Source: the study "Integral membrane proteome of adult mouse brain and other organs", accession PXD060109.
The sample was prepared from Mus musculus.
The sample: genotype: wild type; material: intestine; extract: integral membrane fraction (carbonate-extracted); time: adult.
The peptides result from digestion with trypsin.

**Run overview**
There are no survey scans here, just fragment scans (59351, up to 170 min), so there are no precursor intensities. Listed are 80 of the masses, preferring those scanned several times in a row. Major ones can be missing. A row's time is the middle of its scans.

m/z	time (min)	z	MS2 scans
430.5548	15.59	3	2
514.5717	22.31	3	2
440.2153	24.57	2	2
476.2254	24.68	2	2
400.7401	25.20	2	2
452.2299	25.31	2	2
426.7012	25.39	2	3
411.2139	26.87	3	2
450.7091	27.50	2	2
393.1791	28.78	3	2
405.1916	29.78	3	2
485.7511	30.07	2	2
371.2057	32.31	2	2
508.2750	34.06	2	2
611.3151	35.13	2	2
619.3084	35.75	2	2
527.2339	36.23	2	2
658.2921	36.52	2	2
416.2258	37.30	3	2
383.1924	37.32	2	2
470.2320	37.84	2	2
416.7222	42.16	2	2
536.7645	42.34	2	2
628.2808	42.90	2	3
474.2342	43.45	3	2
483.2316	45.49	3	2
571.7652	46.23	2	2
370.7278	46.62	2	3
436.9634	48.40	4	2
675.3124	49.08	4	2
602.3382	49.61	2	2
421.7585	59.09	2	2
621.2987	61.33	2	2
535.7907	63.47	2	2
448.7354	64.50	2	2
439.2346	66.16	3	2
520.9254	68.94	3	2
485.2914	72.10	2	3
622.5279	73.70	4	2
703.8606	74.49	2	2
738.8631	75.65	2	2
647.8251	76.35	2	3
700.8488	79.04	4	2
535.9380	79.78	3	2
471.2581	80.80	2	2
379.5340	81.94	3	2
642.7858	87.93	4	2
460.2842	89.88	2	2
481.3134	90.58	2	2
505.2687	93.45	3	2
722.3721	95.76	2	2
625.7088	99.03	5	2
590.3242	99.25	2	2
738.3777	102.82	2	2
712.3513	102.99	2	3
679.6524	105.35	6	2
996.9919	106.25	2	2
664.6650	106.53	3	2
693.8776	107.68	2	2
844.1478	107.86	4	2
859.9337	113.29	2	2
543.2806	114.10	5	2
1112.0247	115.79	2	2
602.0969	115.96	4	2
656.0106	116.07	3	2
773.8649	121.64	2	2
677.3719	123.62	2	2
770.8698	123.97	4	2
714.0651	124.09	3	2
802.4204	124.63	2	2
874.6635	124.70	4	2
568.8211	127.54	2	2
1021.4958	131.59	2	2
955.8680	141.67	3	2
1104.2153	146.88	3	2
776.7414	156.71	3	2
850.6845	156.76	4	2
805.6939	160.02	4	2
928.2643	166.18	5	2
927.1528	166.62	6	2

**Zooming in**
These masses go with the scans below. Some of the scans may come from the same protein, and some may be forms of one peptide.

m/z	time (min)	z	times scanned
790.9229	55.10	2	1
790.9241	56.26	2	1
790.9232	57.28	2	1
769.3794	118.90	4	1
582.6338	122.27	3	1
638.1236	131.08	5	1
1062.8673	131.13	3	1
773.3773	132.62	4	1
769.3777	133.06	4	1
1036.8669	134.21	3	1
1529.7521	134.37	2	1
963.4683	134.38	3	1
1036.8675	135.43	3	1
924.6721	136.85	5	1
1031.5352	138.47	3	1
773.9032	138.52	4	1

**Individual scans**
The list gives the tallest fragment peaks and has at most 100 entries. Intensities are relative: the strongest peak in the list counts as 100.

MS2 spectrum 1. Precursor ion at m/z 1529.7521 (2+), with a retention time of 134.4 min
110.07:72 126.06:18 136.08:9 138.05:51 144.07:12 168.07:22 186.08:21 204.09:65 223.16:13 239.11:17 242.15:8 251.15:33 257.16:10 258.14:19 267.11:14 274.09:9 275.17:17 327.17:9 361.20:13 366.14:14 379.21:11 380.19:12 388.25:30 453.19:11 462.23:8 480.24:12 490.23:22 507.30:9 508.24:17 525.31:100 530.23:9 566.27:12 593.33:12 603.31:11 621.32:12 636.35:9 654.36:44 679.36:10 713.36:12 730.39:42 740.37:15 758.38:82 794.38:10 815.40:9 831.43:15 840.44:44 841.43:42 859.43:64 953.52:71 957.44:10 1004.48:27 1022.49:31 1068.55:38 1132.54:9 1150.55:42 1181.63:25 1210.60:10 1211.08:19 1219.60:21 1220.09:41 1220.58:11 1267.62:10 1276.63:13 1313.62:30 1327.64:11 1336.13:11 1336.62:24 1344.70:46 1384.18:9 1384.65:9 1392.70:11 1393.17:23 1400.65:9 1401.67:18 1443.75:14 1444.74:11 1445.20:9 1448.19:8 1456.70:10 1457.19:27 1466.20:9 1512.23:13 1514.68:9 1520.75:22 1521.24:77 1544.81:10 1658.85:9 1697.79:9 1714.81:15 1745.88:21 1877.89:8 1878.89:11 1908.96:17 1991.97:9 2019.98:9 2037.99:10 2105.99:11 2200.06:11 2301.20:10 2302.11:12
Annotation: {"275.17": "y2", "388.25": "y3", "525.31": "y4", "654.36": "y5", "840.44": "y6", "953.52": "y7", "1068.55": "y8", "1181.63": "y9", "1344.70": "y10", "1443.75": "y11", "1544.81": "y12", "1658.85": "y13", "1745.88": "y14", "1908.96": "y15", "2200.06": "y17", "1219.60": "y19^2+", "258.14": "b3", "508.24": "b5", "621.32": "b6", "758.38": "b7", "859.43": "b8", "1022.49": "b9", "1150.55": "b10", "1313.62": "b11", "1400.65": "b12", "1514.68": "b13", "1714.81": "b15", "1877.89": "b16", "2105.99": "b18", "1336.13": "b22^2+", "1456.70": "b24^2+", "257.16": "y2-H2O", "507.30": "y4-H2O", "636.35": "y5-H2O", "2019.98": "y16-NH3", "1210.60": "y19-H2O^2+", "1211.08": "y19-NH3^2+", "327.17": "b4-H2O", "490.23": "b5-H2O", "603.31": "b6-H2O", "740.37": "b7-H2O", "841.43": "b8-H2O", "1004.48": "b9-H2O", "1132.54": "b10-H2O", "1697.79": "b15-NH3", "1448.19": "b24-NH3^2+", "480.24": "a5", "593.33": "a6", "730.39": "a7", "831.43": "a8", "1520.75": "parent-H2O^2+", "1521.24": "parent-NH3^2+", "223.16": "internal LH-CO", "239.11": "internal HT", "242.15": "internal LQ", "251.15": "internal LH", "267.11": "internal EH", "379.21": "internal HLQ", "380.19": "internal EHL", "453.19": "internal WEH", "530.23": "internal HTYQ", "566.27": "internal LWEH", "110.07": "H immonium", "136.08": "Y immonium", "1220.09": "y19^2+ isotope", "1336.62": "b22^2+ isotope", "1457.19": "b24^2+ isotope", "1878.89": "b16 isotope"}
Putative peptide: GLSSYLHTYQYSNTVYLDLWEHLQK
Certainty: high
From: Aminopeptidase N (Anpep, P97449)

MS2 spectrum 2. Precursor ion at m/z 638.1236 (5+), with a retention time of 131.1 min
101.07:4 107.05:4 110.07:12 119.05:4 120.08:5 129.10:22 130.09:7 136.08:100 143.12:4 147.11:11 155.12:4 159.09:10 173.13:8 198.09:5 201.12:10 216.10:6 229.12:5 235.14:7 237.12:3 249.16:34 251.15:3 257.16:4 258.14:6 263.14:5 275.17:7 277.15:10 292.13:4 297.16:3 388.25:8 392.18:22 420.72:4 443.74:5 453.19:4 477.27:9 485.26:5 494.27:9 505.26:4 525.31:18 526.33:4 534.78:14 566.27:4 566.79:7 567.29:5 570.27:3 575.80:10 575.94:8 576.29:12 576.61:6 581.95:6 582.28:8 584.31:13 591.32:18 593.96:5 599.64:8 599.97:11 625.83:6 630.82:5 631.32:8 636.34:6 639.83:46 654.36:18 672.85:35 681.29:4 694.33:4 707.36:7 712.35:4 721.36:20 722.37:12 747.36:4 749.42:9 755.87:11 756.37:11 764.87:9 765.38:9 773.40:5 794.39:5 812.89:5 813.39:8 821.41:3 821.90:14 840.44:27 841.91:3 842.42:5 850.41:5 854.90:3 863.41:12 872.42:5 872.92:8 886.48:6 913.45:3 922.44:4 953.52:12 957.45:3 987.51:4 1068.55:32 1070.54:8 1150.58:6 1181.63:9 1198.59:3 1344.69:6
Against scan 1, this peptide measures about 128.09 Da heavier. The peaks in common include scan 1's y3, y4, y5, y6, y7, y8, y9 and y10. Moved by the same mass: that scan's b5 to 636.34 (b6 here), b6 to 749.42 (b7 here), b7 to 886.48 (b8 here), b8 to 987.51 (b9 here), b9 to 1150.58 (b10 here).
Annotation: {"147.11": "y1", "275.17": "y2", "388.25": "y3", "525.31": "y4", "654.36": "y5", "840.44": "y6", "420.72": "y6^2+", "953.52": "y7", "477.27": "y7^2+", "1068.55": "y8", "534.78": "y8^2+", "1181.63": "y9", "591.32": "y9^2+", "1344.69": "y10", "672.85": "y10^2+", "813.39": "y19^3+", "636.34": "b6", "749.42": "b7", "886.48": "b8", "443.74": "b8^2+", "987.51": "b9", "494.27": "b9^2+", "1150.58": "b10", "575.80": "b10^2+", "639.83": "b11^2+", "721.36": "b12^2+", "764.87": "b13^2+", "821.90": "b14^2+", "872.42": "b15^2+", "581.95": "b15^3+", "129.10": "y1-H2O", "130.09": "y1-NH3", "257.16": "y2-H2O", "258.14": "y2-NH3", "821.41": "y13-NH3^2+", "485.26": "b9-H2O^2+", "566.79": "b10-H2O^2+", "567.29": "b10-NH3^2+", "630.82": "b11-H2O^2+", "631.32": "b11-NH3^2+", "712.35": "b12-H2O^2+", "755.87": "b13-H2O^2+", "756.37": "b13-NH3^2+", "812.89": "b14-H2O^2+", "863.41": "b15-H2O^2+", "913.45": "b16-NH3^2+", "173.13": "internal LS-CO", "198.09": "internal NT-H2O", "201.12": "internal LS", "216.10": "internal NT", "229.12": "internal LD", "235.14": "internal VY-CO", "249.16": "internal YL-CO", "251.15": "internal LH", "263.14": "internal VY", "277.15": "internal YL", "292.13": "internal YQ", "392.18": "internal YLD", "453.19": "internal WEH", "505.26": "internal YLDL", "566.27": "internal LWEH", "101.07": "Q immonium", "110.07": "H immonium", "136.08": "Y immonium", "159.09": "W immonium", "582.28": "b15^3+ isotope", "765.38": "b13^2+ isotope", "872.92": "b15^2+ isotope"}
Putative peptide: KGLSSYLHTYQYSNTVYLDLWEHLQK
Certainty: high
From: Aminopeptidase N (Anpep, P97449)

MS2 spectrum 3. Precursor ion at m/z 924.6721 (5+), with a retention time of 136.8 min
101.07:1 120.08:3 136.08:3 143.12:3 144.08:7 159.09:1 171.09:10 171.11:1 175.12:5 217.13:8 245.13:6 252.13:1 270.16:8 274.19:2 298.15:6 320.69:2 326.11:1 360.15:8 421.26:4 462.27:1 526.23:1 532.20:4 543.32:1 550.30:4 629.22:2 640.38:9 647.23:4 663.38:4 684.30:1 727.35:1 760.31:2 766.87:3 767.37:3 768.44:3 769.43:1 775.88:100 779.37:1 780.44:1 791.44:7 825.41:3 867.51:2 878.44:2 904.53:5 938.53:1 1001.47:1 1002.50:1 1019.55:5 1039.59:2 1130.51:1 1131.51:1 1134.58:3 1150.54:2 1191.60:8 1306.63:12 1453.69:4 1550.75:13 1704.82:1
Annotation: {"175.12": "y1", "274.19": "y2", "543.32": "y5", "640.38": "y6", "320.69": "y6^2+", "768.44": "y7", "867.51": "y8", "938.53": "y9", "1039.59": "y10", "171.11": "b2", "1150.54": "b10", "143.12": "a2", "101.07": "Q immonium", "136.08": "Y immonium", "159.09": "W immonium"}
Putative peptide: GLSSYLHTYQYSNTVYLDLWEHLQKAVNQQTAVQPPATVR
Certainty: fairly high
From: Aminopeptidase N (Anpep, P97449)

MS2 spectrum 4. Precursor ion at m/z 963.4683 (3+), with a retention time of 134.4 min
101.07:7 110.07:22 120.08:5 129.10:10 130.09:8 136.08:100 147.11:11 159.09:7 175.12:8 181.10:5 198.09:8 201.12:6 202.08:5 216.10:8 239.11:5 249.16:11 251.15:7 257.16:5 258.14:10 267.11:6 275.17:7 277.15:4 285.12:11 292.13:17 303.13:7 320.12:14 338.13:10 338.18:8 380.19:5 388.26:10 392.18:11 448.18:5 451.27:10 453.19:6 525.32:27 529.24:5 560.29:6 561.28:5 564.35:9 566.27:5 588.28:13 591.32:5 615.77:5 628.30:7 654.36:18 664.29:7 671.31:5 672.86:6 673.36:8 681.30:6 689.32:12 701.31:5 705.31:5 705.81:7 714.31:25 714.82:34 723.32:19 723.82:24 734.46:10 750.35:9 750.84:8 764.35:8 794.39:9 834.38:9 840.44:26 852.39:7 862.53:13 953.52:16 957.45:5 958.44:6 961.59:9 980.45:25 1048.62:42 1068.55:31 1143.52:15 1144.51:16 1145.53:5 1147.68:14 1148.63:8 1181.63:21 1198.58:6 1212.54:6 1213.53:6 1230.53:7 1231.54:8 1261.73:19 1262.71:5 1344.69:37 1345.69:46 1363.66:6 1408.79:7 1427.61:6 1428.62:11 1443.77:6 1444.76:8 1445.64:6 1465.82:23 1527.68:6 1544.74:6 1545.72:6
Compared with scan 1, this peptide measures about 170.11 Da lighter. The peaks in common include that scan's y4, y5, y6, y7, y8, y9, y10 and y11. Shifted by that mass: that scan's b5 to 338.13 (b3 here), b7 to 588.28 (b5 here), b8 to 689.32 (b6 here), b9 to 852.39 (b7 here), b10 to 980.45 (b8 here).
Annotation: {"147.11": "y1", "275.17": "y2", "388.26": "y3", "525.32": "y4", "654.36": "y5", "840.44": "y6", "953.52": "y7", "1068.55": "y8", "1181.63": "y9", "591.32": "y9^2+", "1344.69": "y10", "1443.77": "y11", "338.13": "b3", "588.28": "b5", "689.32": "b6", "852.39": "b7", "980.45": "b8", "1143.52": "b9", "1230.53": "b10", "615.77": "b10^2+", "1445.64": "b12", "723.32": "b12^2+", "129.10": "y1-H2O", "130.09": "y1-NH3", "257.16": "y2-H2O", "258.14": "y2-NH3", "320.12": "b3-H2O", "671.31": "b6-H2O", "834.38": "b7-H2O", "1212.54": "b10-H2O", "664.29": "b11-NH3^2+", "1427.61": "b12-H2O", "714.31": "b12-H2O^2+", "1527.68": "b13-NH3", "764.35": "b13-NH3^2+", "560.29": "a5", "198.09": "internal NT-H2O", "201.12": "internal TV", "202.08": "internal SN", "216.10": "internal NT", "239.11": "internal HT", "249.16": "internal YL-CO", "251.15": "internal LH", "267.11": "internal EH", "277.15": "internal YL", "285.12": "internal SNT-H2O", "292.13": "internal YQ", "303.13": "internal SNT", "380.19": "internal EHL", "392.18": "internal YLD", "453.19": "internal WEH", "566.27": "internal LWEH", "101.07": "Q immonium", "110.07": "H immonium", "136.08": "Y immonium", "159.09": "W immonium", "714.82": "b12-H2O^2+ isotope", "723.82": "b12^2+ isotope", "1213.53": "b10-H2O isotope", "1231.54": "b10 isotope", "1345.69": "y10 isotope", "1428.62": "b12-H2O isotope", "1444.76": "y11 isotope"}
Putative peptide: SSYLHTYQYSNTVYLDLWEHLQK
Certainty: high
From: Aminopeptidase N (Anpep, P97449)

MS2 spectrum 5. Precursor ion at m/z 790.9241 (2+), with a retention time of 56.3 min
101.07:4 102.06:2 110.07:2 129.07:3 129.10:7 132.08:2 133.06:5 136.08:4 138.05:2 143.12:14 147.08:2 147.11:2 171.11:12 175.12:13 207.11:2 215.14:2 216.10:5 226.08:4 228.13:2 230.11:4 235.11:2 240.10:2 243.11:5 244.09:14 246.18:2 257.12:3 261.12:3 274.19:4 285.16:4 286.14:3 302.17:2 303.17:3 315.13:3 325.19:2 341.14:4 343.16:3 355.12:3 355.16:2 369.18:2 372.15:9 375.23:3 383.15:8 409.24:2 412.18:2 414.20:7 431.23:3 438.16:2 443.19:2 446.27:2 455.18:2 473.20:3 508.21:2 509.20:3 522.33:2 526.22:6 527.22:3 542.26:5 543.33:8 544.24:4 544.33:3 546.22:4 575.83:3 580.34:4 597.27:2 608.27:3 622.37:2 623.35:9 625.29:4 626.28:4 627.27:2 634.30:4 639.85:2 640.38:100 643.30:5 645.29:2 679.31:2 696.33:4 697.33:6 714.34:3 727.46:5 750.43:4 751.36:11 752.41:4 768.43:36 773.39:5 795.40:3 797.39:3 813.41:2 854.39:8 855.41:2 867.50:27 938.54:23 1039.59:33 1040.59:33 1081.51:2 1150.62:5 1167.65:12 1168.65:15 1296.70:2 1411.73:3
Compared with scan 3, this peptide measures about 3038.49 Da lighter. The peaks in common include that scan's y1, y2, y6, y7, y8, y9 and y10.
Annotation: {"175.12": "y1", "274.19": "y2", "375.23": "y3", "446.27": "y4", "640.38": "y6", "768.43": "y7", "867.50": "y8", "938.54": "y9", "1039.59": "y10", "1167.65": "y11", "171.11": "b2", "286.14": "b3", "414.20": "b4", "542.26": "b5", "643.30": "b6", "714.34": "b7", "813.41": "b8", "622.37": "y6-H2O", "623.35": "y6-NH3", "750.43": "y7-H2O", "1150.62": "y11-NH3", "625.29": "b6-H2O", "696.33": "b7-H2O", "795.40": "b8-H2O", "143.12": "a2", "216.10": "internal N(+0.98)Q-CO", "228.13": "internal VQ", "230.11": "internal QT", "244.09": "internal N(+0.98)Q", "257.12": "internal QQ", "325.19": "internal VQP", "343.16": "internal VN(+0.98)Q", "372.15": "internal N(+0.98)QQ", "473.20": "internal N(+0.98)QQT", "101.07": "Q immonium", "1040.59": "y10 isotope", "1168.65": "y11 isotope"}
Putative peptide: AVN(+0.98)QQTAVQPPATVR
Certainty: low
Competing matches: AVNQ(+0.98)QTAVQPPATVR (low)
Too few site-determining ions to place the modification firmly.
From: Aminopeptidase N (Anpep, P97449)

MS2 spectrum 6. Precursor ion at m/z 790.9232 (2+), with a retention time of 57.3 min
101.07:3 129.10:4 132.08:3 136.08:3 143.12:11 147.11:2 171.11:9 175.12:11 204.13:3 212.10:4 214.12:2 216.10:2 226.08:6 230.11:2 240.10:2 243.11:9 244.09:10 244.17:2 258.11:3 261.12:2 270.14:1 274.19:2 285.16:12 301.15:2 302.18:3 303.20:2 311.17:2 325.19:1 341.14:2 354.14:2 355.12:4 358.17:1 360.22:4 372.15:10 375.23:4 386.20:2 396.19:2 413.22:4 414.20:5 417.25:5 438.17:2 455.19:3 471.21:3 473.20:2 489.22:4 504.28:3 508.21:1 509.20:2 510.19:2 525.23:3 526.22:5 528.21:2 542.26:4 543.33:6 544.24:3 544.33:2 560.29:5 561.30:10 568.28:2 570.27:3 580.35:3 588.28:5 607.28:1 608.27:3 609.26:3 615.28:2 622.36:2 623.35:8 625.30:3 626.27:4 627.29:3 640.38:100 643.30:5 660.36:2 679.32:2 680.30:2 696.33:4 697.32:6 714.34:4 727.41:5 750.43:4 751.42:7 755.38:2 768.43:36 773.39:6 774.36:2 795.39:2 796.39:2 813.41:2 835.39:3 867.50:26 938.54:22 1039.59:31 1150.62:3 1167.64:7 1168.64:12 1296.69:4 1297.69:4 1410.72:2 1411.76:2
Relative to scan 3, the neutral mass is about 3038.49 Da lighter. The peaks in common include scan 3's y1, y2, y6, y7, y8, y9 and y10.
Annotation: {"175.12": "y1", "274.19": "y2", "375.23": "y3", "640.38": "y6", "768.43": "y7", "867.50": "y8", "938.54": "y9", "1039.59": "y10", "1167.64": "y11", "1296.69": "y12", "1410.72": "y13", "171.11": "b2", "285.16": "b3", "414.20": "b4", "542.26": "b5", "643.30": "b6", "714.34": "b7", "813.41": "b8", "622.36": "y6-H2O", "623.35": "y6-NH3", "750.43": "y7-H2O", "751.42": "y7-NH3", "1150.62": "y11-NH3", "396.19": "b4-H2O", "525.23": "b5-NH3", "625.30": "b6-H2O", "626.27": "b6-NH3", "696.33": "b7-H2O", "795.39": "b8-H2O", "796.39": "b8-NH3", "143.12": "a2", "386.20": "a4", "212.10": "internal QT-H2O", "214.12": "internal VN", "216.10": "internal NQ(+0.98)-CO", "230.11": "internal QT", "244.09": "internal NQ(+0.98)", "258.11": "internal Q(+0.98)Q", "270.14": "internal PAT", "301.15": "internal QTA", "325.19": "internal VQP", "372.15": "internal NQ(+0.98)Q", "473.20": "internal NQ(+0.98)QT", "101.07": "Q immonium", "1297.69": "y12 isotope"}
Putative peptide: AVNQ(+0.98)QTAVQPPATVR
Certainty: medium
Competing matches: AVNQQ(+0.98)TAVQPPATVR (very low)
Too few site-determining ions to place the modification firmly.
From: Aminopeptidase N (Anpep, P97449)

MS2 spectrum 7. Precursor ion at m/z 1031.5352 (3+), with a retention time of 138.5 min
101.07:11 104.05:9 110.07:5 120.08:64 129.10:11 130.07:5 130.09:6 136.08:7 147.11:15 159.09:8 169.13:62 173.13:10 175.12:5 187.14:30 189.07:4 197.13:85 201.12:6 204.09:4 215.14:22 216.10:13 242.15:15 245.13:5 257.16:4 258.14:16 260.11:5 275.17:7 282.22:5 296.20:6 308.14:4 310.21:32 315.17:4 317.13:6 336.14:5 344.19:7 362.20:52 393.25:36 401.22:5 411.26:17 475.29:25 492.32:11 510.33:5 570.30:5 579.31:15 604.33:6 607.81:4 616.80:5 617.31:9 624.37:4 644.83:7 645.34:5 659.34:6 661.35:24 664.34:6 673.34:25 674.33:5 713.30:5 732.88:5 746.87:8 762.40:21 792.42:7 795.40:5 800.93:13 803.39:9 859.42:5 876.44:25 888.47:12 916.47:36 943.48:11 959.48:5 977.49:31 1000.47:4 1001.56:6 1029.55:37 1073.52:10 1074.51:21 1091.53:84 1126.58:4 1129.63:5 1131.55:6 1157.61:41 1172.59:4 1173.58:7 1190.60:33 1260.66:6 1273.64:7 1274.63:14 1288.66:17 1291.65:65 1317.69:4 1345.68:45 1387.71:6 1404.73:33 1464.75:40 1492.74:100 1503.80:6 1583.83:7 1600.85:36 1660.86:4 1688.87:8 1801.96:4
Annotation: {"147.11": "y1", "275.17": "y2", "362.20": "y3", "475.29": "y4", "604.33": "y5", "661.35": "y6", "762.40": "y7", "876.44": "y8", "977.49": "y9", "1091.53": "y10", "1190.60": "y11", "1291.65": "y12", "1404.73": "y13", "1503.80": "y14", "1600.85": "y15", "800.93": "y15^2+", "215.14": "b2", "617.31": "b5", "803.39": "b6", "916.47": "b7", "1029.55": "b8", "1157.61": "b9", "579.31": "b9^2+", "1288.66": "b10", "644.83": "b10^2+", "1345.68": "b11", "673.34": "b11^2+", "1492.74": "b12", "746.87": "b12^2+", "795.40": "b13^2+", "1688.87": "b14", "1801.96": "b15", "129.10": "y1-H2O", "130.09": "y1-NH3", "257.16": "y2-H2O", "258.14": "y2-NH3", "344.19": "y3-H2O", "859.42": "y8-NH3", "959.48": "y9-H2O", "1073.52": "y10-H2O", "1074.51": "y10-NH3", "1172.59": "y11-H2O", "1173.58": "y11-NH3", "1273.64": "y12-H2O", "1274.63": "y12-NH3", "1387.71": "y13-NH3", "1583.83": "y15-NH3", "792.42": "y15-NH3^2+", "197.13": "b2-H2O", "570.30": "b9-H2O^2+", "664.34": "b11-H2O^2+", "943.48": "b16-NH3^2+", "1464.75": "b26-H2O^2+", "187.14": "a2", "888.47": "a7", "1001.56": "a8", "1260.66": "a10", "1660.86": "a14", "173.13": "internal TV-CO", "189.07": "internal MG", "201.12": "internal TV", "216.10": "internal NT", "242.15": "internal LQ", "245.13": "internal FP", "260.11": "internal QM", "310.21": "internal PVI", "315.17": "internal TVN", "317.13": "internal QMG", "336.14": "internal MGF", "401.22": "internal GFPV", "411.26": "internal PVIT", "510.33": "internal PVITV", "624.37": "internal PVITVN", "101.07": "Q immonium", "104.05": "M immonium", "120.08": "F immonium", "159.09": "W immonium"}
Putative peptide: TIMDRWILQMGFPVITVNTNTGEISQK
Certainty: high
From: Aminopeptidase N (Anpep, P97449)

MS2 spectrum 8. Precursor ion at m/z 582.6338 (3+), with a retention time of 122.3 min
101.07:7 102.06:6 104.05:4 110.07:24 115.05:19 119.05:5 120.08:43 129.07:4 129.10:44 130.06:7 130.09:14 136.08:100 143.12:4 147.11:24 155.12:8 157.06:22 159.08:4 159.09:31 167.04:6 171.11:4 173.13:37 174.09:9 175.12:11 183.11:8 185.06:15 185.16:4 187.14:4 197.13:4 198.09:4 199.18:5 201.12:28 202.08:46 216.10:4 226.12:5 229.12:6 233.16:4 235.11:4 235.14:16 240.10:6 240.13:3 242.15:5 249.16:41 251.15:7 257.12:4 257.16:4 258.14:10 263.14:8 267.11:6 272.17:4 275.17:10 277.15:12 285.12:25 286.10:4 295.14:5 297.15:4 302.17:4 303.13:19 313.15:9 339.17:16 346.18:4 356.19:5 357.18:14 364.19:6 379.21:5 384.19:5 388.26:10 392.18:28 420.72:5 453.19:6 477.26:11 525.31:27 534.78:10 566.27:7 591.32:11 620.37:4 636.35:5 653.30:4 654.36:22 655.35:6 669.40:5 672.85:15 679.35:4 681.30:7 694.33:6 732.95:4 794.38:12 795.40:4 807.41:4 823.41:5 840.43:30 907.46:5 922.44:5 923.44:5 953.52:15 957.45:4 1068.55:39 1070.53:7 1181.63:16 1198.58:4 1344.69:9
Against scan 4, this peptide measures about 1142.50 Da lighter. Shared peaks include that scan's y4, y5, y6, y7, y8, y9, y9^2+ and y10. Shifted by that mass: that scan's b12 to 303.13 (b3 here).
Annotation: {"147.11": "y1", "275.17": "y2", "388.26": "y3", "525.31": "y4", "654.36": "y5", "840.43": "y6", "420.72": "y6^2+", "953.52": "y7", "477.26": "y7^2+", "1068.55": "y8", "534.78": "y8^2+", "1181.63": "y9", "591.32": "y9^2+", "1344.69": "y10", "672.85": "y10^2+", "202.08": "b2", "303.13": "b3", "129.10": "y1-H2O", "130.09": "y1-NH3", "257.16": "y2-H2O", "258.14": "y2-NH3", "636.35": "y5-H2O", "823.41": "y6-NH3", "185.06": "b2-NH3", "285.12": "b3-H2O", "286.10": "b3-NH3", "384.19": "b4-H2O", "174.09": "a2", "173.13": "internal TV-CO", "183.11": "internal TV-H2O", "198.09": "internal NT-H2O", "201.12": "internal TV", "216.10": "internal NT", "229.12": "internal LD", "235.14": "internal VY-CO", "242.15": "internal LQ", "249.16": "internal YL-CO", "251.15": "internal HL", "263.14": "internal VY", "267.11": "internal EH", "277.15": "internal YL", "346.18": "internal TVY-H2O", "364.19": "internal TVY", "379.21": "internal HLQ", "392.18": "internal YLD", "453.19": "internal WEH", "566.27": "internal LWEH", "101.07": "Q immonium", "102.06": "E immonium", "110.07": "H immonium", "136.08": "Y immonium", "159.09": "W immonium"}
Putative peptide: SNTVYLDLWEHLQK
Certainty: high
From: Aminopeptidase N (Anpep, P97449)

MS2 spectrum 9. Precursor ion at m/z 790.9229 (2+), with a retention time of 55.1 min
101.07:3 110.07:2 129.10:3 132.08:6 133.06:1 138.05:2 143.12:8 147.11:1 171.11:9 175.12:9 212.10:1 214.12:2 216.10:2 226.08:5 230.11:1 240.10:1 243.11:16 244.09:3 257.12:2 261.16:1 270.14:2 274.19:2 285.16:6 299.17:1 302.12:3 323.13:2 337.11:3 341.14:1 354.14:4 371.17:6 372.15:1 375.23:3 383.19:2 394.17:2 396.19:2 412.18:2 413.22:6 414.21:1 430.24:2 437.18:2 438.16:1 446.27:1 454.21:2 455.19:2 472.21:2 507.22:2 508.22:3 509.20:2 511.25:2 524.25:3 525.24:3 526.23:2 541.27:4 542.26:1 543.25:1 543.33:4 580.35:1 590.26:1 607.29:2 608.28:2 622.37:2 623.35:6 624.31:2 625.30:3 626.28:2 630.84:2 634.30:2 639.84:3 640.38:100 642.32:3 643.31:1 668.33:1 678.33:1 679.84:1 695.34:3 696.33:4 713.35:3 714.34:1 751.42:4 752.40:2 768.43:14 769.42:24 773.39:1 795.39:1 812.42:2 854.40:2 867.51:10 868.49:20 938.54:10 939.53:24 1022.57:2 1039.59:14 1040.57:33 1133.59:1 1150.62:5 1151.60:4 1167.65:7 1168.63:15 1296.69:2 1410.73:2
Relative to scan 3, this peptide measures about 3038.49 Da lighter. Recurring here: that scan's y1, y2, y5 and y6.
Annotation: {"175.12": "y1", "274.19": "y2", "375.23": "y3", "446.27": "y4", "543.33": "y5", "640.38": "y6", "769.42": "y7", "868.49": "y8", "939.53": "y9", "1040.57": "y10", "1168.63": "y11", "1296.69": "y12", "1410.73": "y13", "171.11": "b2", "285.16": "b3", "413.22": "b4", "541.27": "b5", "642.32": "b6", "713.35": "b7", "812.42": "b8", "622.37": "y6-H2O", "623.35": "y6-NH3", "752.40": "y7-NH3", "1022.57": "y10-H2O", "1150.62": "y11-H2O", "1151.60": "y11-NH3", "639.84": "y12-H2O^2+", "396.19": "b4-NH3", "524.25": "b5-NH3", "624.31": "b6-H2O", "625.30": "b6-NH3", "695.34": "b7-H2O", "696.33": "b7-NH3", "795.39": "b8-NH3", "143.12": "a2", "212.10": "internal QT-H2O", "214.12": "internal VN", "230.11": "internal QT", "243.11": "internal NQ", "257.12": "internal QQ", "270.14": "internal PAT", "371.17": "internal NQQ", "472.21": "internal NQQT", "101.07": "Q immonium"}
Putative peptide: AVNQQTAVQ(+0.98)PPATVR
Certainty: high
From: Aminopeptidase N (Anpep, P97449)

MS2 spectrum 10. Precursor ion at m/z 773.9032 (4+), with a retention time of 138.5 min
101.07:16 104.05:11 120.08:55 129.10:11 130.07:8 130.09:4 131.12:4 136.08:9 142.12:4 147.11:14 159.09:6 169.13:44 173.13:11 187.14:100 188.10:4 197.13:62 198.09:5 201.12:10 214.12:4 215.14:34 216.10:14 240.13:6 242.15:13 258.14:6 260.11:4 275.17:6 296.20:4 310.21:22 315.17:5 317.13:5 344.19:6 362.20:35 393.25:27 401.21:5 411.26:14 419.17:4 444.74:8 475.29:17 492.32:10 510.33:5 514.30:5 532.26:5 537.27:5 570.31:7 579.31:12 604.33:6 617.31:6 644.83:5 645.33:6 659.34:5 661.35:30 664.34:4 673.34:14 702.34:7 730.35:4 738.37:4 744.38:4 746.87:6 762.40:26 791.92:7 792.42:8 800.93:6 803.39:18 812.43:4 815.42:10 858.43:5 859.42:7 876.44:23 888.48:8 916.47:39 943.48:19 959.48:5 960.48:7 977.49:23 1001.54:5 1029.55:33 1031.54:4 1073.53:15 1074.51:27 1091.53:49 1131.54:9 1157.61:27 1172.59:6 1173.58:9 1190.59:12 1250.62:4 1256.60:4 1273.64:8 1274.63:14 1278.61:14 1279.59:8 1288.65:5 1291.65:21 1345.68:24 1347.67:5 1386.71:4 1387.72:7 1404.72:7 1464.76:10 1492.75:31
The same neutral mass as scan 7, at another charge and at about the same time. Shared peaks include scan 7's y7, y8, y9, y10, y11, y12, y13 and y15^2+.
Annotation: {"147.11": "y1", "275.17": "y2", "362.20": "y3", "475.29": "y4", "604.33": "y5", "661.35": "y6", "762.40": "y7", "876.44": "y8", "977.49": "y9", "1091.53": "y10", "1190.59": "y11", "1291.65": "y12", "1404.72": "y13", "800.93": "y15^2+", "215.14": "b2", "617.31": "b5", "803.39": "b6", "916.47": "b7", "1029.55": "b8", "1157.61": "b9", "579.31": "b9^2+", "1288.65": "b10", "644.83": "b10^2+", "1345.68": "b11", "673.34": "b11^2+", "1492.75": "b12", "746.87": "b12^2+", "1001.54": "b17^2+", "129.10": "y1-H2O", "130.09": "y1-NH3", "258.14": "y2-NH3", "344.19": "y3-H2O", "744.38": "y7-H2O", "858.43": "y8-H2O", "859.42": "y8-NH3", "959.48": "y9-H2O", "1073.53": "y10-H2O", "1074.51": "y10-NH3", "537.27": "y10-H2O^2+", "1172.59": "y11-H2O", "1173.58": "y11-NH3", "1273.64": "y12-H2O", "1274.63": "y12-NH3", "1386.71": "y13-H2O", "1387.72": "y13-NH3", "791.92": "y15-H2O^2+", "792.42": "y15-NH3^2+", "197.13": "b2-H2O", "570.31": "b9-H2O^2+", "664.34": "b11-H2O^2+", "943.48": "b16-NH3^2+", "187.14": "a2", "888.48": "a7", "1464.76": "a12", "173.13": "internal TV-CO", "188.10": "internal NT-CO", "198.09": "internal NT-H2O", "201.12": "internal TV", "214.12": "internal VN", "216.10": "internal NT", "242.15": "internal LQ", "260.11": "internal QM", "310.21": "internal PVI", "315.17": "internal TVN", "317.13": "internal QMG", "411.26": "internal PVIT", "510.33": "internal PVITV", "101.07": "Q immonium", "104.05": "M immonium", "120.08": "F immonium", "159.09": "W immonium", "645.33": "b10^2+ isotope"}
Putative peptide: TIMDRWILQMGFPVITVNTNTGEISQK
Certainty: high
From: Aminopeptidase N (Anpep, P97449)

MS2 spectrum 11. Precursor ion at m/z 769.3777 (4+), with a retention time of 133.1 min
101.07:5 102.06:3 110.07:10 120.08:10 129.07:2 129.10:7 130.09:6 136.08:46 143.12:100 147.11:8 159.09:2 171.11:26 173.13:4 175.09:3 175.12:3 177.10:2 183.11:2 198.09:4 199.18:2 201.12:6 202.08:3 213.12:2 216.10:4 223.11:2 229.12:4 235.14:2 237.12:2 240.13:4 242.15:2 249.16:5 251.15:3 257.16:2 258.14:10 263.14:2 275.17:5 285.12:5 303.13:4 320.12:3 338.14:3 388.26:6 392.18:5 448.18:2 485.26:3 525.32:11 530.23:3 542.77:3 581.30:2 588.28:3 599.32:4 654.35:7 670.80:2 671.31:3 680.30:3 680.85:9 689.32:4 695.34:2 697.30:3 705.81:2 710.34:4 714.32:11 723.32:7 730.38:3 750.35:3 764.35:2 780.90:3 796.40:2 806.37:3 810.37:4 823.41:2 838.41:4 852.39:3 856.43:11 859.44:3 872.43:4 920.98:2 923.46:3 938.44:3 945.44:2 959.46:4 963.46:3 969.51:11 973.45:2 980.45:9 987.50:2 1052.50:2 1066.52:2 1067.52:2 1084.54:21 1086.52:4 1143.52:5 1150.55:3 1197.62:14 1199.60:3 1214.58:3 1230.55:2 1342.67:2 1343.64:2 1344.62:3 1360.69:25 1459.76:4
Compared with scan 1, this peptide measures about 15.99 Da heavier. The peaks in common include that scan's b3, b8, b10, y2, y3, y4 and y5. Moved by the same mass: that scan's y6 to 856.43, y7 to 969.51, y8 to 1084.54, y9 to 1197.62, y10 to 1360.69.
Annotation: {"147.11": "y1", "275.17": "y2", "388.26": "y3", "525.32": "y4", "654.35": "y5", "856.43": "y6", "969.51": "y7", "485.26": "y7^2+", "1084.54": "y8", "542.77": "y8^2+", "1197.62": "y9", "599.32": "y9^2+", "1360.69": "y10", "680.85": "y10^2+", "1459.76": "y11", "730.38": "y11^2+", "780.90": "y12^2+", "171.11": "b2", "258.14": "b3", "859.44": "b8", "1150.55": "b10", "129.10": "y1-H2O", "130.09": "y1-NH3", "257.16": "y2-H2O", "838.41": "y6-H2O", "1066.52": "y8-H2O", "1067.52": "y8-NH3", "1342.67": "y10-H2O", "872.43": "y14-H2O^2+", "240.13": "b3-H2O", "143.12": "a2", "173.13": "internal LS-CO", "183.11": "internal LS-H2O", "198.09": "internal NT-H2O", "201.12": "internal LS", "202.08": "internal SN", "216.10": "internal NT", "229.12": "internal LD", "235.14": "internal VY-CO", "242.15": "internal LQ", "251.15": "internal LH", "263.14": "internal VY", "285.12": "internal SNT-H2O", "303.13": "internal SNT", "320.12": "internal SSY-H2O", "338.14": "internal SSY", "392.18": "internal YLD", "530.23": "internal HTYQ", "101.07": "Q immonium", "102.06": "E immonium", "110.07": "H immonium", "136.08": "Y immonium", "159.09": "W immonium"}
Putative peptide: GLSSYLHTYQYSNTVYLDLW(+15.99)EHLQK
Certainty: medium
From: Aminopeptidase N (Anpep, P97449), if the peptide is right

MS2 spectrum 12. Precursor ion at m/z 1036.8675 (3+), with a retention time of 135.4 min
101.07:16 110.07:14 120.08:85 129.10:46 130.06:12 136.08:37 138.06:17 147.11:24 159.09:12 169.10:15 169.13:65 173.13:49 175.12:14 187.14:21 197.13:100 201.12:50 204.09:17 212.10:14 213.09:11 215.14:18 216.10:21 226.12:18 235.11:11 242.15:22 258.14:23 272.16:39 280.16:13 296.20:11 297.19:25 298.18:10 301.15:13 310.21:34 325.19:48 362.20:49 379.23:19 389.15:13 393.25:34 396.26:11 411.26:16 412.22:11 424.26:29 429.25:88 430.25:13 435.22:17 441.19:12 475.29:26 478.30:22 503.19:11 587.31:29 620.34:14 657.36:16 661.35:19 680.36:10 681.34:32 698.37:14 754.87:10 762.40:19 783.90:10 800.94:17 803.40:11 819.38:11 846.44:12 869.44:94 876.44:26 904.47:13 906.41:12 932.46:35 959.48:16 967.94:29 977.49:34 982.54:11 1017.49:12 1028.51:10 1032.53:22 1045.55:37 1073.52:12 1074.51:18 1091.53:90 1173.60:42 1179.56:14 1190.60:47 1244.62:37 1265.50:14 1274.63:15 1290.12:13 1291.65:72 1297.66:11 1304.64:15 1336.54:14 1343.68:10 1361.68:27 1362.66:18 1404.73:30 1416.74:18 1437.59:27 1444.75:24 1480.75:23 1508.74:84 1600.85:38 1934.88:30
Relative to scan 7, the neutral mass is about 16.00 Da heavier. Shared peaks include scan 7's y8, y9, y10, y11, y12, y13, y15 and y15^2+. Shifted by that mass, divided by the ion's charge: that scan's b6 to 819.38, b7 to 932.46, b8 to 1045.55, b9 to 1173.60, b9^2+ to 587.31.
Annotation: {"147.11": "y1", "362.20": "y3", "475.29": "y4", "661.35": "y6", "762.40": "y7", "876.44": "y8", "977.49": "y9", "1091.53": "y10", "1190.60": "y11", "1291.65": "y12", "1404.73": "y13", "1600.85": "y15", "800.94": "y15^2+", "1032.53": "y19^2+", "215.14": "b2", "819.38": "b6", "932.46": "b7", "1045.55": "b8", "1173.60": "b9", "587.31": "b9^2+", "1304.64": "b10", "1361.68": "b11", "681.34": "b11^2+", "1508.74": "b12", "754.87": "b12^2+", "803.40": "b13^2+", "129.10": "y1-H2O", "258.14": "y2-NH3", "959.48": "y9-H2O", "1073.52": "y10-H2O", "1074.51": "y10-NH3", "1274.63": "y12-NH3", "197.13": "b2-H2O", "298.18": "b3-CH4SO", "1028.51": "b8-NH3", "1444.75": "b12-CH4SO", "1244.62": "b22-NH3^2+", "187.14": "a2", "904.47": "a7", "1480.75": "a12", "173.13": "internal TV-CO", "201.12": "internal TV", "216.10": "internal NT", "242.15": "internal LQ", "310.21": "internal PVI", "411.26": "internal PVIT", "101.07": "Q immonium", "120.08": "F immonium", "159.09": "W immonium"}
Putative peptide: TIM(+15.99)DRWILQMGFPVITVNTNTGEISQK
Certainty: high
From: Aminopeptidase N (Anpep, P97449)
Likely also present: ATGAISYTVLYNC(+57.02)LDFPAGVVPVTTVTAEDDAQMEHYK, charge 4, m/z 1037.50; its peaks: y7 906.41, y10 1265.50, y12 1437.59, y17 1934.88

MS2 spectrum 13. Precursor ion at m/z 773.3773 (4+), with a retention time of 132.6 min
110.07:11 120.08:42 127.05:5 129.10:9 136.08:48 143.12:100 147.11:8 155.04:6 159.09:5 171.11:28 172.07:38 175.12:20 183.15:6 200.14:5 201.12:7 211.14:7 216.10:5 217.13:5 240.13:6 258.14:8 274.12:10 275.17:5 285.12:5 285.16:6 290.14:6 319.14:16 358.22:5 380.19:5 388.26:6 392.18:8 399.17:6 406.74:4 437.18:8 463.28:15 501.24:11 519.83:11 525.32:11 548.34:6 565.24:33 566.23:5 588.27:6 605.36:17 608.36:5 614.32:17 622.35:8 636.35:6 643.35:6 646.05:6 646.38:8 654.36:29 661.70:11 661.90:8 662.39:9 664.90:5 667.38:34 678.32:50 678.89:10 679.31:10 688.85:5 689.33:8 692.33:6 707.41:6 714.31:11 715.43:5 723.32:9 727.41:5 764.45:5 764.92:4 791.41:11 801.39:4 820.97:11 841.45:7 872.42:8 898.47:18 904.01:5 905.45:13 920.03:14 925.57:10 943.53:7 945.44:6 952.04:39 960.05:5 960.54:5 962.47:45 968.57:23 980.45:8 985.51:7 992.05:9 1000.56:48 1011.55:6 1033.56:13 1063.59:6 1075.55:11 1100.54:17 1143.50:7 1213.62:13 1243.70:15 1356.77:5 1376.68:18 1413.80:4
Relative to scan 1, the neutral mass is about 31.99 Da heavier. Recurring here: scan 1's b3, y2, y3, y4 and y5. Shifted by that mass: that scan's y6 to 872.42, y7 to 985.51, y8 to 1100.54, y9 to 1213.62, y10 to 1376.68.
Annotation: {"147.11": "y1", "275.17": "y2", "388.26": "y3", "525.32": "y4", "654.36": "y5", "872.42": "y6", "985.51": "y7", "1100.54": "y8", "1213.62": "y9", "1376.68": "y10", "688.85": "y10^2+", "171.11": "b2", "258.14": "b3", "129.10": "y1-H2O", "636.35": "y5-H2O", "962.47": "y15-NH3^2+", "240.13": "b3-H2O", "143.12": "a2", "380.19": "internal EHL", "392.18": "internal YLD", "110.07": "H immonium", "136.08": "Y immonium", "159.09": "W immonium"}
Putative peptide: GLSSYLHTYQYSNTVYLDLW(+31.99)EHLQK
Certainty: fairly high
From: Aminopeptidase N (Anpep, P97449)

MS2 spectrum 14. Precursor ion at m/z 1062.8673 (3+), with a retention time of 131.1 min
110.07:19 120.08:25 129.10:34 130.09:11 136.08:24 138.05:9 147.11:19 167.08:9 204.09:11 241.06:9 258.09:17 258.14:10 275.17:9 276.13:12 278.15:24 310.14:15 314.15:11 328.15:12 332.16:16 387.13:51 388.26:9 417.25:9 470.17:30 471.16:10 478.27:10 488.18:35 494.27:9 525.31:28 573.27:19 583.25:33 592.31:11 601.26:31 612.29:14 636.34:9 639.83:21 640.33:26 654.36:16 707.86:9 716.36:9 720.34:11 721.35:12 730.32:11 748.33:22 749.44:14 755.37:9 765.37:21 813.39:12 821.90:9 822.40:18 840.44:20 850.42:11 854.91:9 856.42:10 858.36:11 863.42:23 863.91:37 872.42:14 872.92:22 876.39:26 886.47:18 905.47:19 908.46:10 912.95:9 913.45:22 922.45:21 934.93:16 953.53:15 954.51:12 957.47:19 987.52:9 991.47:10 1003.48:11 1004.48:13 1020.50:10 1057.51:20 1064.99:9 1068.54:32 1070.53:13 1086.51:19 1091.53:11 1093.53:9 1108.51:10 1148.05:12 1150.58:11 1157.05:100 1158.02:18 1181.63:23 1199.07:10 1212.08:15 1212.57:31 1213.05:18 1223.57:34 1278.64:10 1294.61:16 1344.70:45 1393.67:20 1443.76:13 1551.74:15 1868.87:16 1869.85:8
The same neutral mass as scan 2, at another charge and at about the same time. The peaks in common include scan 2's y3, y4, y5, y6, y7, y8, y9 and y10.
Annotation: {"147.11": "y1", "275.17": "y2", "388.26": "y3", "525.31": "y4", "654.36": "y5", "840.44": "y6", "953.53": "y7", "1068.54": "y8", "1181.63": "y9", "1344.70": "y10", "1443.76": "y11", "636.34": "b6", "886.47": "b8", "987.52": "b9", "494.27": "b9^2+", "1150.58": "b10", "1278.64": "b11", "639.83": "b11^2+", "721.35": "b12^2+", "821.90": "b14^2+", "872.42": "b15^2+", "1003.48": "b17^2+", "129.10": "y1-H2O", "130.09": "y1-NH3", "258.14": "y2-NH3", "1091.53": "y17-H2O^2+", "813.39": "b14-NH3^2+", "863.42": "b15-H2O^2+", "863.91": "b15-NH3^2+", "912.95": "b16-H2O^2+", "913.45": "b16-NH3^2+", "110.07": "H immonium", "136.08": "Y immonium", "640.33": "b11^2+ isotope", "872.92": "b15^2+ isotope"}
Putative peptide: KGLSSYLHTYQYSNTVYLDLWEHLQK
Certainty: high
From: Aminopeptidase N (Anpep, P97449)
Likely also present: C(+57.02)PETLFQPSFIGMESAGIHETTYNSIMK, charge 3, m/z 1063.50; its peaks: b2 258.09, y2 278.15, b3 387.13, y4 478.27, b4 488.18, y5 592.31, b5 601.26, b6 748.33, y6 755.37, y7 856.42, b7 876.39, y8 957.47, y9 1086.51, y10 1223.57, y12 1393.67, y14 1551.74

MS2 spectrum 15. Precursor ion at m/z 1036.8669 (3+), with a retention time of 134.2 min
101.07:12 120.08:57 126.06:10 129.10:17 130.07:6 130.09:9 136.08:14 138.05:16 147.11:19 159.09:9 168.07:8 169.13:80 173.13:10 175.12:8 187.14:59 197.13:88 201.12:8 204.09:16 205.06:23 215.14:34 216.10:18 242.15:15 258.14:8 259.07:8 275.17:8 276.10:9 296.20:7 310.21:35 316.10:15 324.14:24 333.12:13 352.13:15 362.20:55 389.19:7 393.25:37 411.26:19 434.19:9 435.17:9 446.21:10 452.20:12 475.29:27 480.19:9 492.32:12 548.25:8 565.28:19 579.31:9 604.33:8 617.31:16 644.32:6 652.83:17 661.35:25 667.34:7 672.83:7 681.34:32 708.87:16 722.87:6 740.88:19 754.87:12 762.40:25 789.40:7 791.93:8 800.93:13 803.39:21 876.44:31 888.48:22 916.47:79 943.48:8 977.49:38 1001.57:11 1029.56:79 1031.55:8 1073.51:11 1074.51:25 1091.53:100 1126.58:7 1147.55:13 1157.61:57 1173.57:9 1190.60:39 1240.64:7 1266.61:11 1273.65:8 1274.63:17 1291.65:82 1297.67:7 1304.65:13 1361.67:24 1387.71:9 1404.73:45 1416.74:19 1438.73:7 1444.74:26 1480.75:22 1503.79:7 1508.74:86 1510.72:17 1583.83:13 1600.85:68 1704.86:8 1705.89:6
The same precursor as scan 12. A modification may sit on another residue here, which would move the fragments between the two sites. The peaks in common include that scan's y8, y9, y10, y11, y12, y13, y15 and y15^2+.
Annotation: {"147.11": "y1", "275.17": "y2", "362.20": "y3", "475.29": "y4", "604.33": "y5", "661.35": "y6", "762.40": "y7", "876.44": "y8", "977.49": "y9", "1091.53": "y10", "1190.60": "y11", "1291.65": "y12", "1404.73": "y13", "1503.79": "y14", "1600.85": "y15", "800.93": "y15^2+", "215.14": "b2", "617.31": "b5", "803.39": "b6", "916.47": "b7", "1029.56": "b8", "1157.61": "b9", "579.31": "b9^2+", "1304.65": "b10", "652.83": "b10^2+", "1361.67": "b11", "681.34": "b11^2+", "1508.74": "b12", "754.87": "b12^2+", "1704.86": "b14", "129.10": "y1-H2O", "130.09": "y1-NH3", "258.14": "y2-NH3", "644.32": "y6-NH3", "1073.51": "y10-H2O", "1074.51": "y10-NH3", "1173.57": "y11-NH3", "1273.65": "y12-H2O", "1274.63": "y12-NH3", "1387.71": "y13-NH3", "1583.83": "y15-NH3", "791.93": "y15-H2O^2+", "1438.73": "y25-H2O^2+", "197.13": "b2-H2O", "1297.67": "b11-CH4SO", "672.83": "b11-NH3^2+", "1444.74": "b12-CH4SO", "187.14": "a2", "888.48": "a7", "1001.57": "a8", "1480.75": "a12", "173.13": "internal TV-CO", "201.12": "internal TV", "205.06": "internal M(+15.99)G", "216.10": "internal NT", "242.15": "internal LQ", "276.10": "internal QM(+15.99)", "310.21": "internal PVI", "333.12": "internal QM(+15.99)G", "352.13": "internal M(+15.99)GF", "389.19": "internal LQM(+15.99)", "411.26": "internal PVIT", "446.21": "internal LQM(+15.99)G", "480.19": "internal QM(+15.99)GF", "101.07": "Q immonium", "120.08": "F immonium", "159.09": "W immonium"}
Putative peptide: TIMDRWILQM(+15.99)GFPVITVNTNTGEISQK
Certainty: high
From: Aminopeptidase N (Anpep, P97449)

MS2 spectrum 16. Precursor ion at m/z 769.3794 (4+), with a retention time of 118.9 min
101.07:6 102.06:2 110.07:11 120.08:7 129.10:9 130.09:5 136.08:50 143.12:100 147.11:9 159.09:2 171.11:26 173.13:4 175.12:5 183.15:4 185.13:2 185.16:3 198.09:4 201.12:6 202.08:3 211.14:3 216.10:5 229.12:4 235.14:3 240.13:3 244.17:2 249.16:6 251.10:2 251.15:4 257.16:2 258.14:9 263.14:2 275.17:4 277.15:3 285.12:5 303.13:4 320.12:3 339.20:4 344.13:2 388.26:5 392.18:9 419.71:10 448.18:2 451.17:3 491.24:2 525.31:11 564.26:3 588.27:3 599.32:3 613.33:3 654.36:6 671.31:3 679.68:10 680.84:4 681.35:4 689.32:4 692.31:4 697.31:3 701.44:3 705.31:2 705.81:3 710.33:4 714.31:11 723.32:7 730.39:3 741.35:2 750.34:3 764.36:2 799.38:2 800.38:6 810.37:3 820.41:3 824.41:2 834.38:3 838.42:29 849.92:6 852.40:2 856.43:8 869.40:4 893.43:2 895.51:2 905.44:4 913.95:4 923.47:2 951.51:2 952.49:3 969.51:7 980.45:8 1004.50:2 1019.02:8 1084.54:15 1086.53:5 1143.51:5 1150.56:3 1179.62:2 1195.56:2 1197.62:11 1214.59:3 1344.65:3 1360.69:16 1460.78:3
Compared with scan 1, this peptide measures about 16.00 Da heavier. Shared peaks include that scan's b3, b10, y2, y3, y4 and y5. Shifted by that mass: that scan's y6 to 856.43, y7 to 969.51, y8 to 1084.54, y9 to 1197.62, y10 to 1360.69.
Annotation: {"147.11": "y1", "275.17": "y2", "388.26": "y3", "525.31": "y4", "654.36": "y5", "856.43": "y6", "969.51": "y7", "1084.54": "y8", "1197.62": "y9", "599.32": "y9^2+", "1360.69": "y10", "680.84": "y10^2+", "730.39": "y11^2+", "171.11": "b2", "258.14": "b3", "1150.56": "b10", "129.10": "y1-H2O", "130.09": "y1-NH3", "257.16": "y2-H2O", "838.42": "y6-H2O", "419.71": "y6-H2O^2+", "951.51": "y7-H2O", "952.49": "y7-NH3", "1179.62": "y9-H2O", "240.13": "b3-H2O", "692.31": "b12-NH3^2+", "143.12": "a2", "173.13": "internal LS-CO", "198.09": "internal NT-H2O", "201.12": "internal LS", "202.08": "internal SN", "216.10": "internal NT", "229.12": "internal LD", "235.14": "internal VY-CO", "249.16": "internal YL-CO", "251.10": "internal SY", "251.15": "internal LH", "263.14": "internal VY", "277.15": "internal YL", "285.12": "internal SNT-H2O", "303.13": "internal SNT", "392.18": "internal YLD", "101.07": "Q immonium", "102.06": "E immonium", "110.07": "H immonium", "136.08": "Y immonium", "159.09": "W immonium", "681.35": "y10^2+ isotope"}
Putative peptide: GLSSYLHTYQYSNTVYLDLW(+15.99)EHLQK
Certainty: medium
From: Aminopeptidase N (Anpep, P97449), if the peptide is right

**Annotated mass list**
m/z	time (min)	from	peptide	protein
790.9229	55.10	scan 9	AVNQQTAVQ(+0.98)PPATVR	Anpep
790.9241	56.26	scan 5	AVN(+0.98)QQTAVQPPATVR (site uncertain)	Anpep
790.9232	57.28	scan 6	AVNQ(+0.98)QTAVQPPATVR (site uncertain)	Anpep
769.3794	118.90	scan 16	GLSSYLHTYQYSNTVYLDLW(+15.99)EHLQK (uncertain)	Anpep, if the peptide is right
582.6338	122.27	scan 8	SNTVYLDLWEHLQK	Anpep
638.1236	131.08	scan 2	KGLSSYLHTYQYSNTVYLDLWEHLQK	Anpep
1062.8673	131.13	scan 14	KGLSSYLHTYQYSNTVYLDLWEHLQK	Anpep
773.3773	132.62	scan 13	GLSSYLHTYQYSNTVYLDLW(+31.99)EHLQK	Anpep
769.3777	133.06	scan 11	GLSSYLHTYQYSNTVYLDLW(+15.99)EHLQK (uncertain)	Anpep, if the peptide is right
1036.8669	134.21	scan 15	TIMDRWILQM(+15.99)GFPVITVNTNTGEISQK	Anpep
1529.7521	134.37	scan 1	GLSSYLHTYQYSNTVYLDLWEHLQK	Anpep
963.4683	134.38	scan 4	SSYLHTYQYSNTVYLDLWEHLQK	Anpep
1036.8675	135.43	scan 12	TIM(+15.99)DRWILQMGFPVITVNTNTGEISQK	Anpep
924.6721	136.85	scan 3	GLSSYLHTYQYSNTVYLDLWEHLQKAVNQQTAVQPPATVR	Anpep
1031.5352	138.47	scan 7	TIMDRWILQMGFPVITVNTNTGEISQK	Anpep
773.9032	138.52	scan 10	TIMDRWILQMGFPVITVNTNTGEISQK	Anpep

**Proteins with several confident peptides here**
- Scans 1, 2, 3, 4, 5, 6, 7, 8, 9, 10, 12, 13, 14 and 15: 7 peptides of Aminopeptidase N (Anpep, P97449). These scans cover residues 497-564 of its 966 residues. Scans 11 and 16 may belong here too.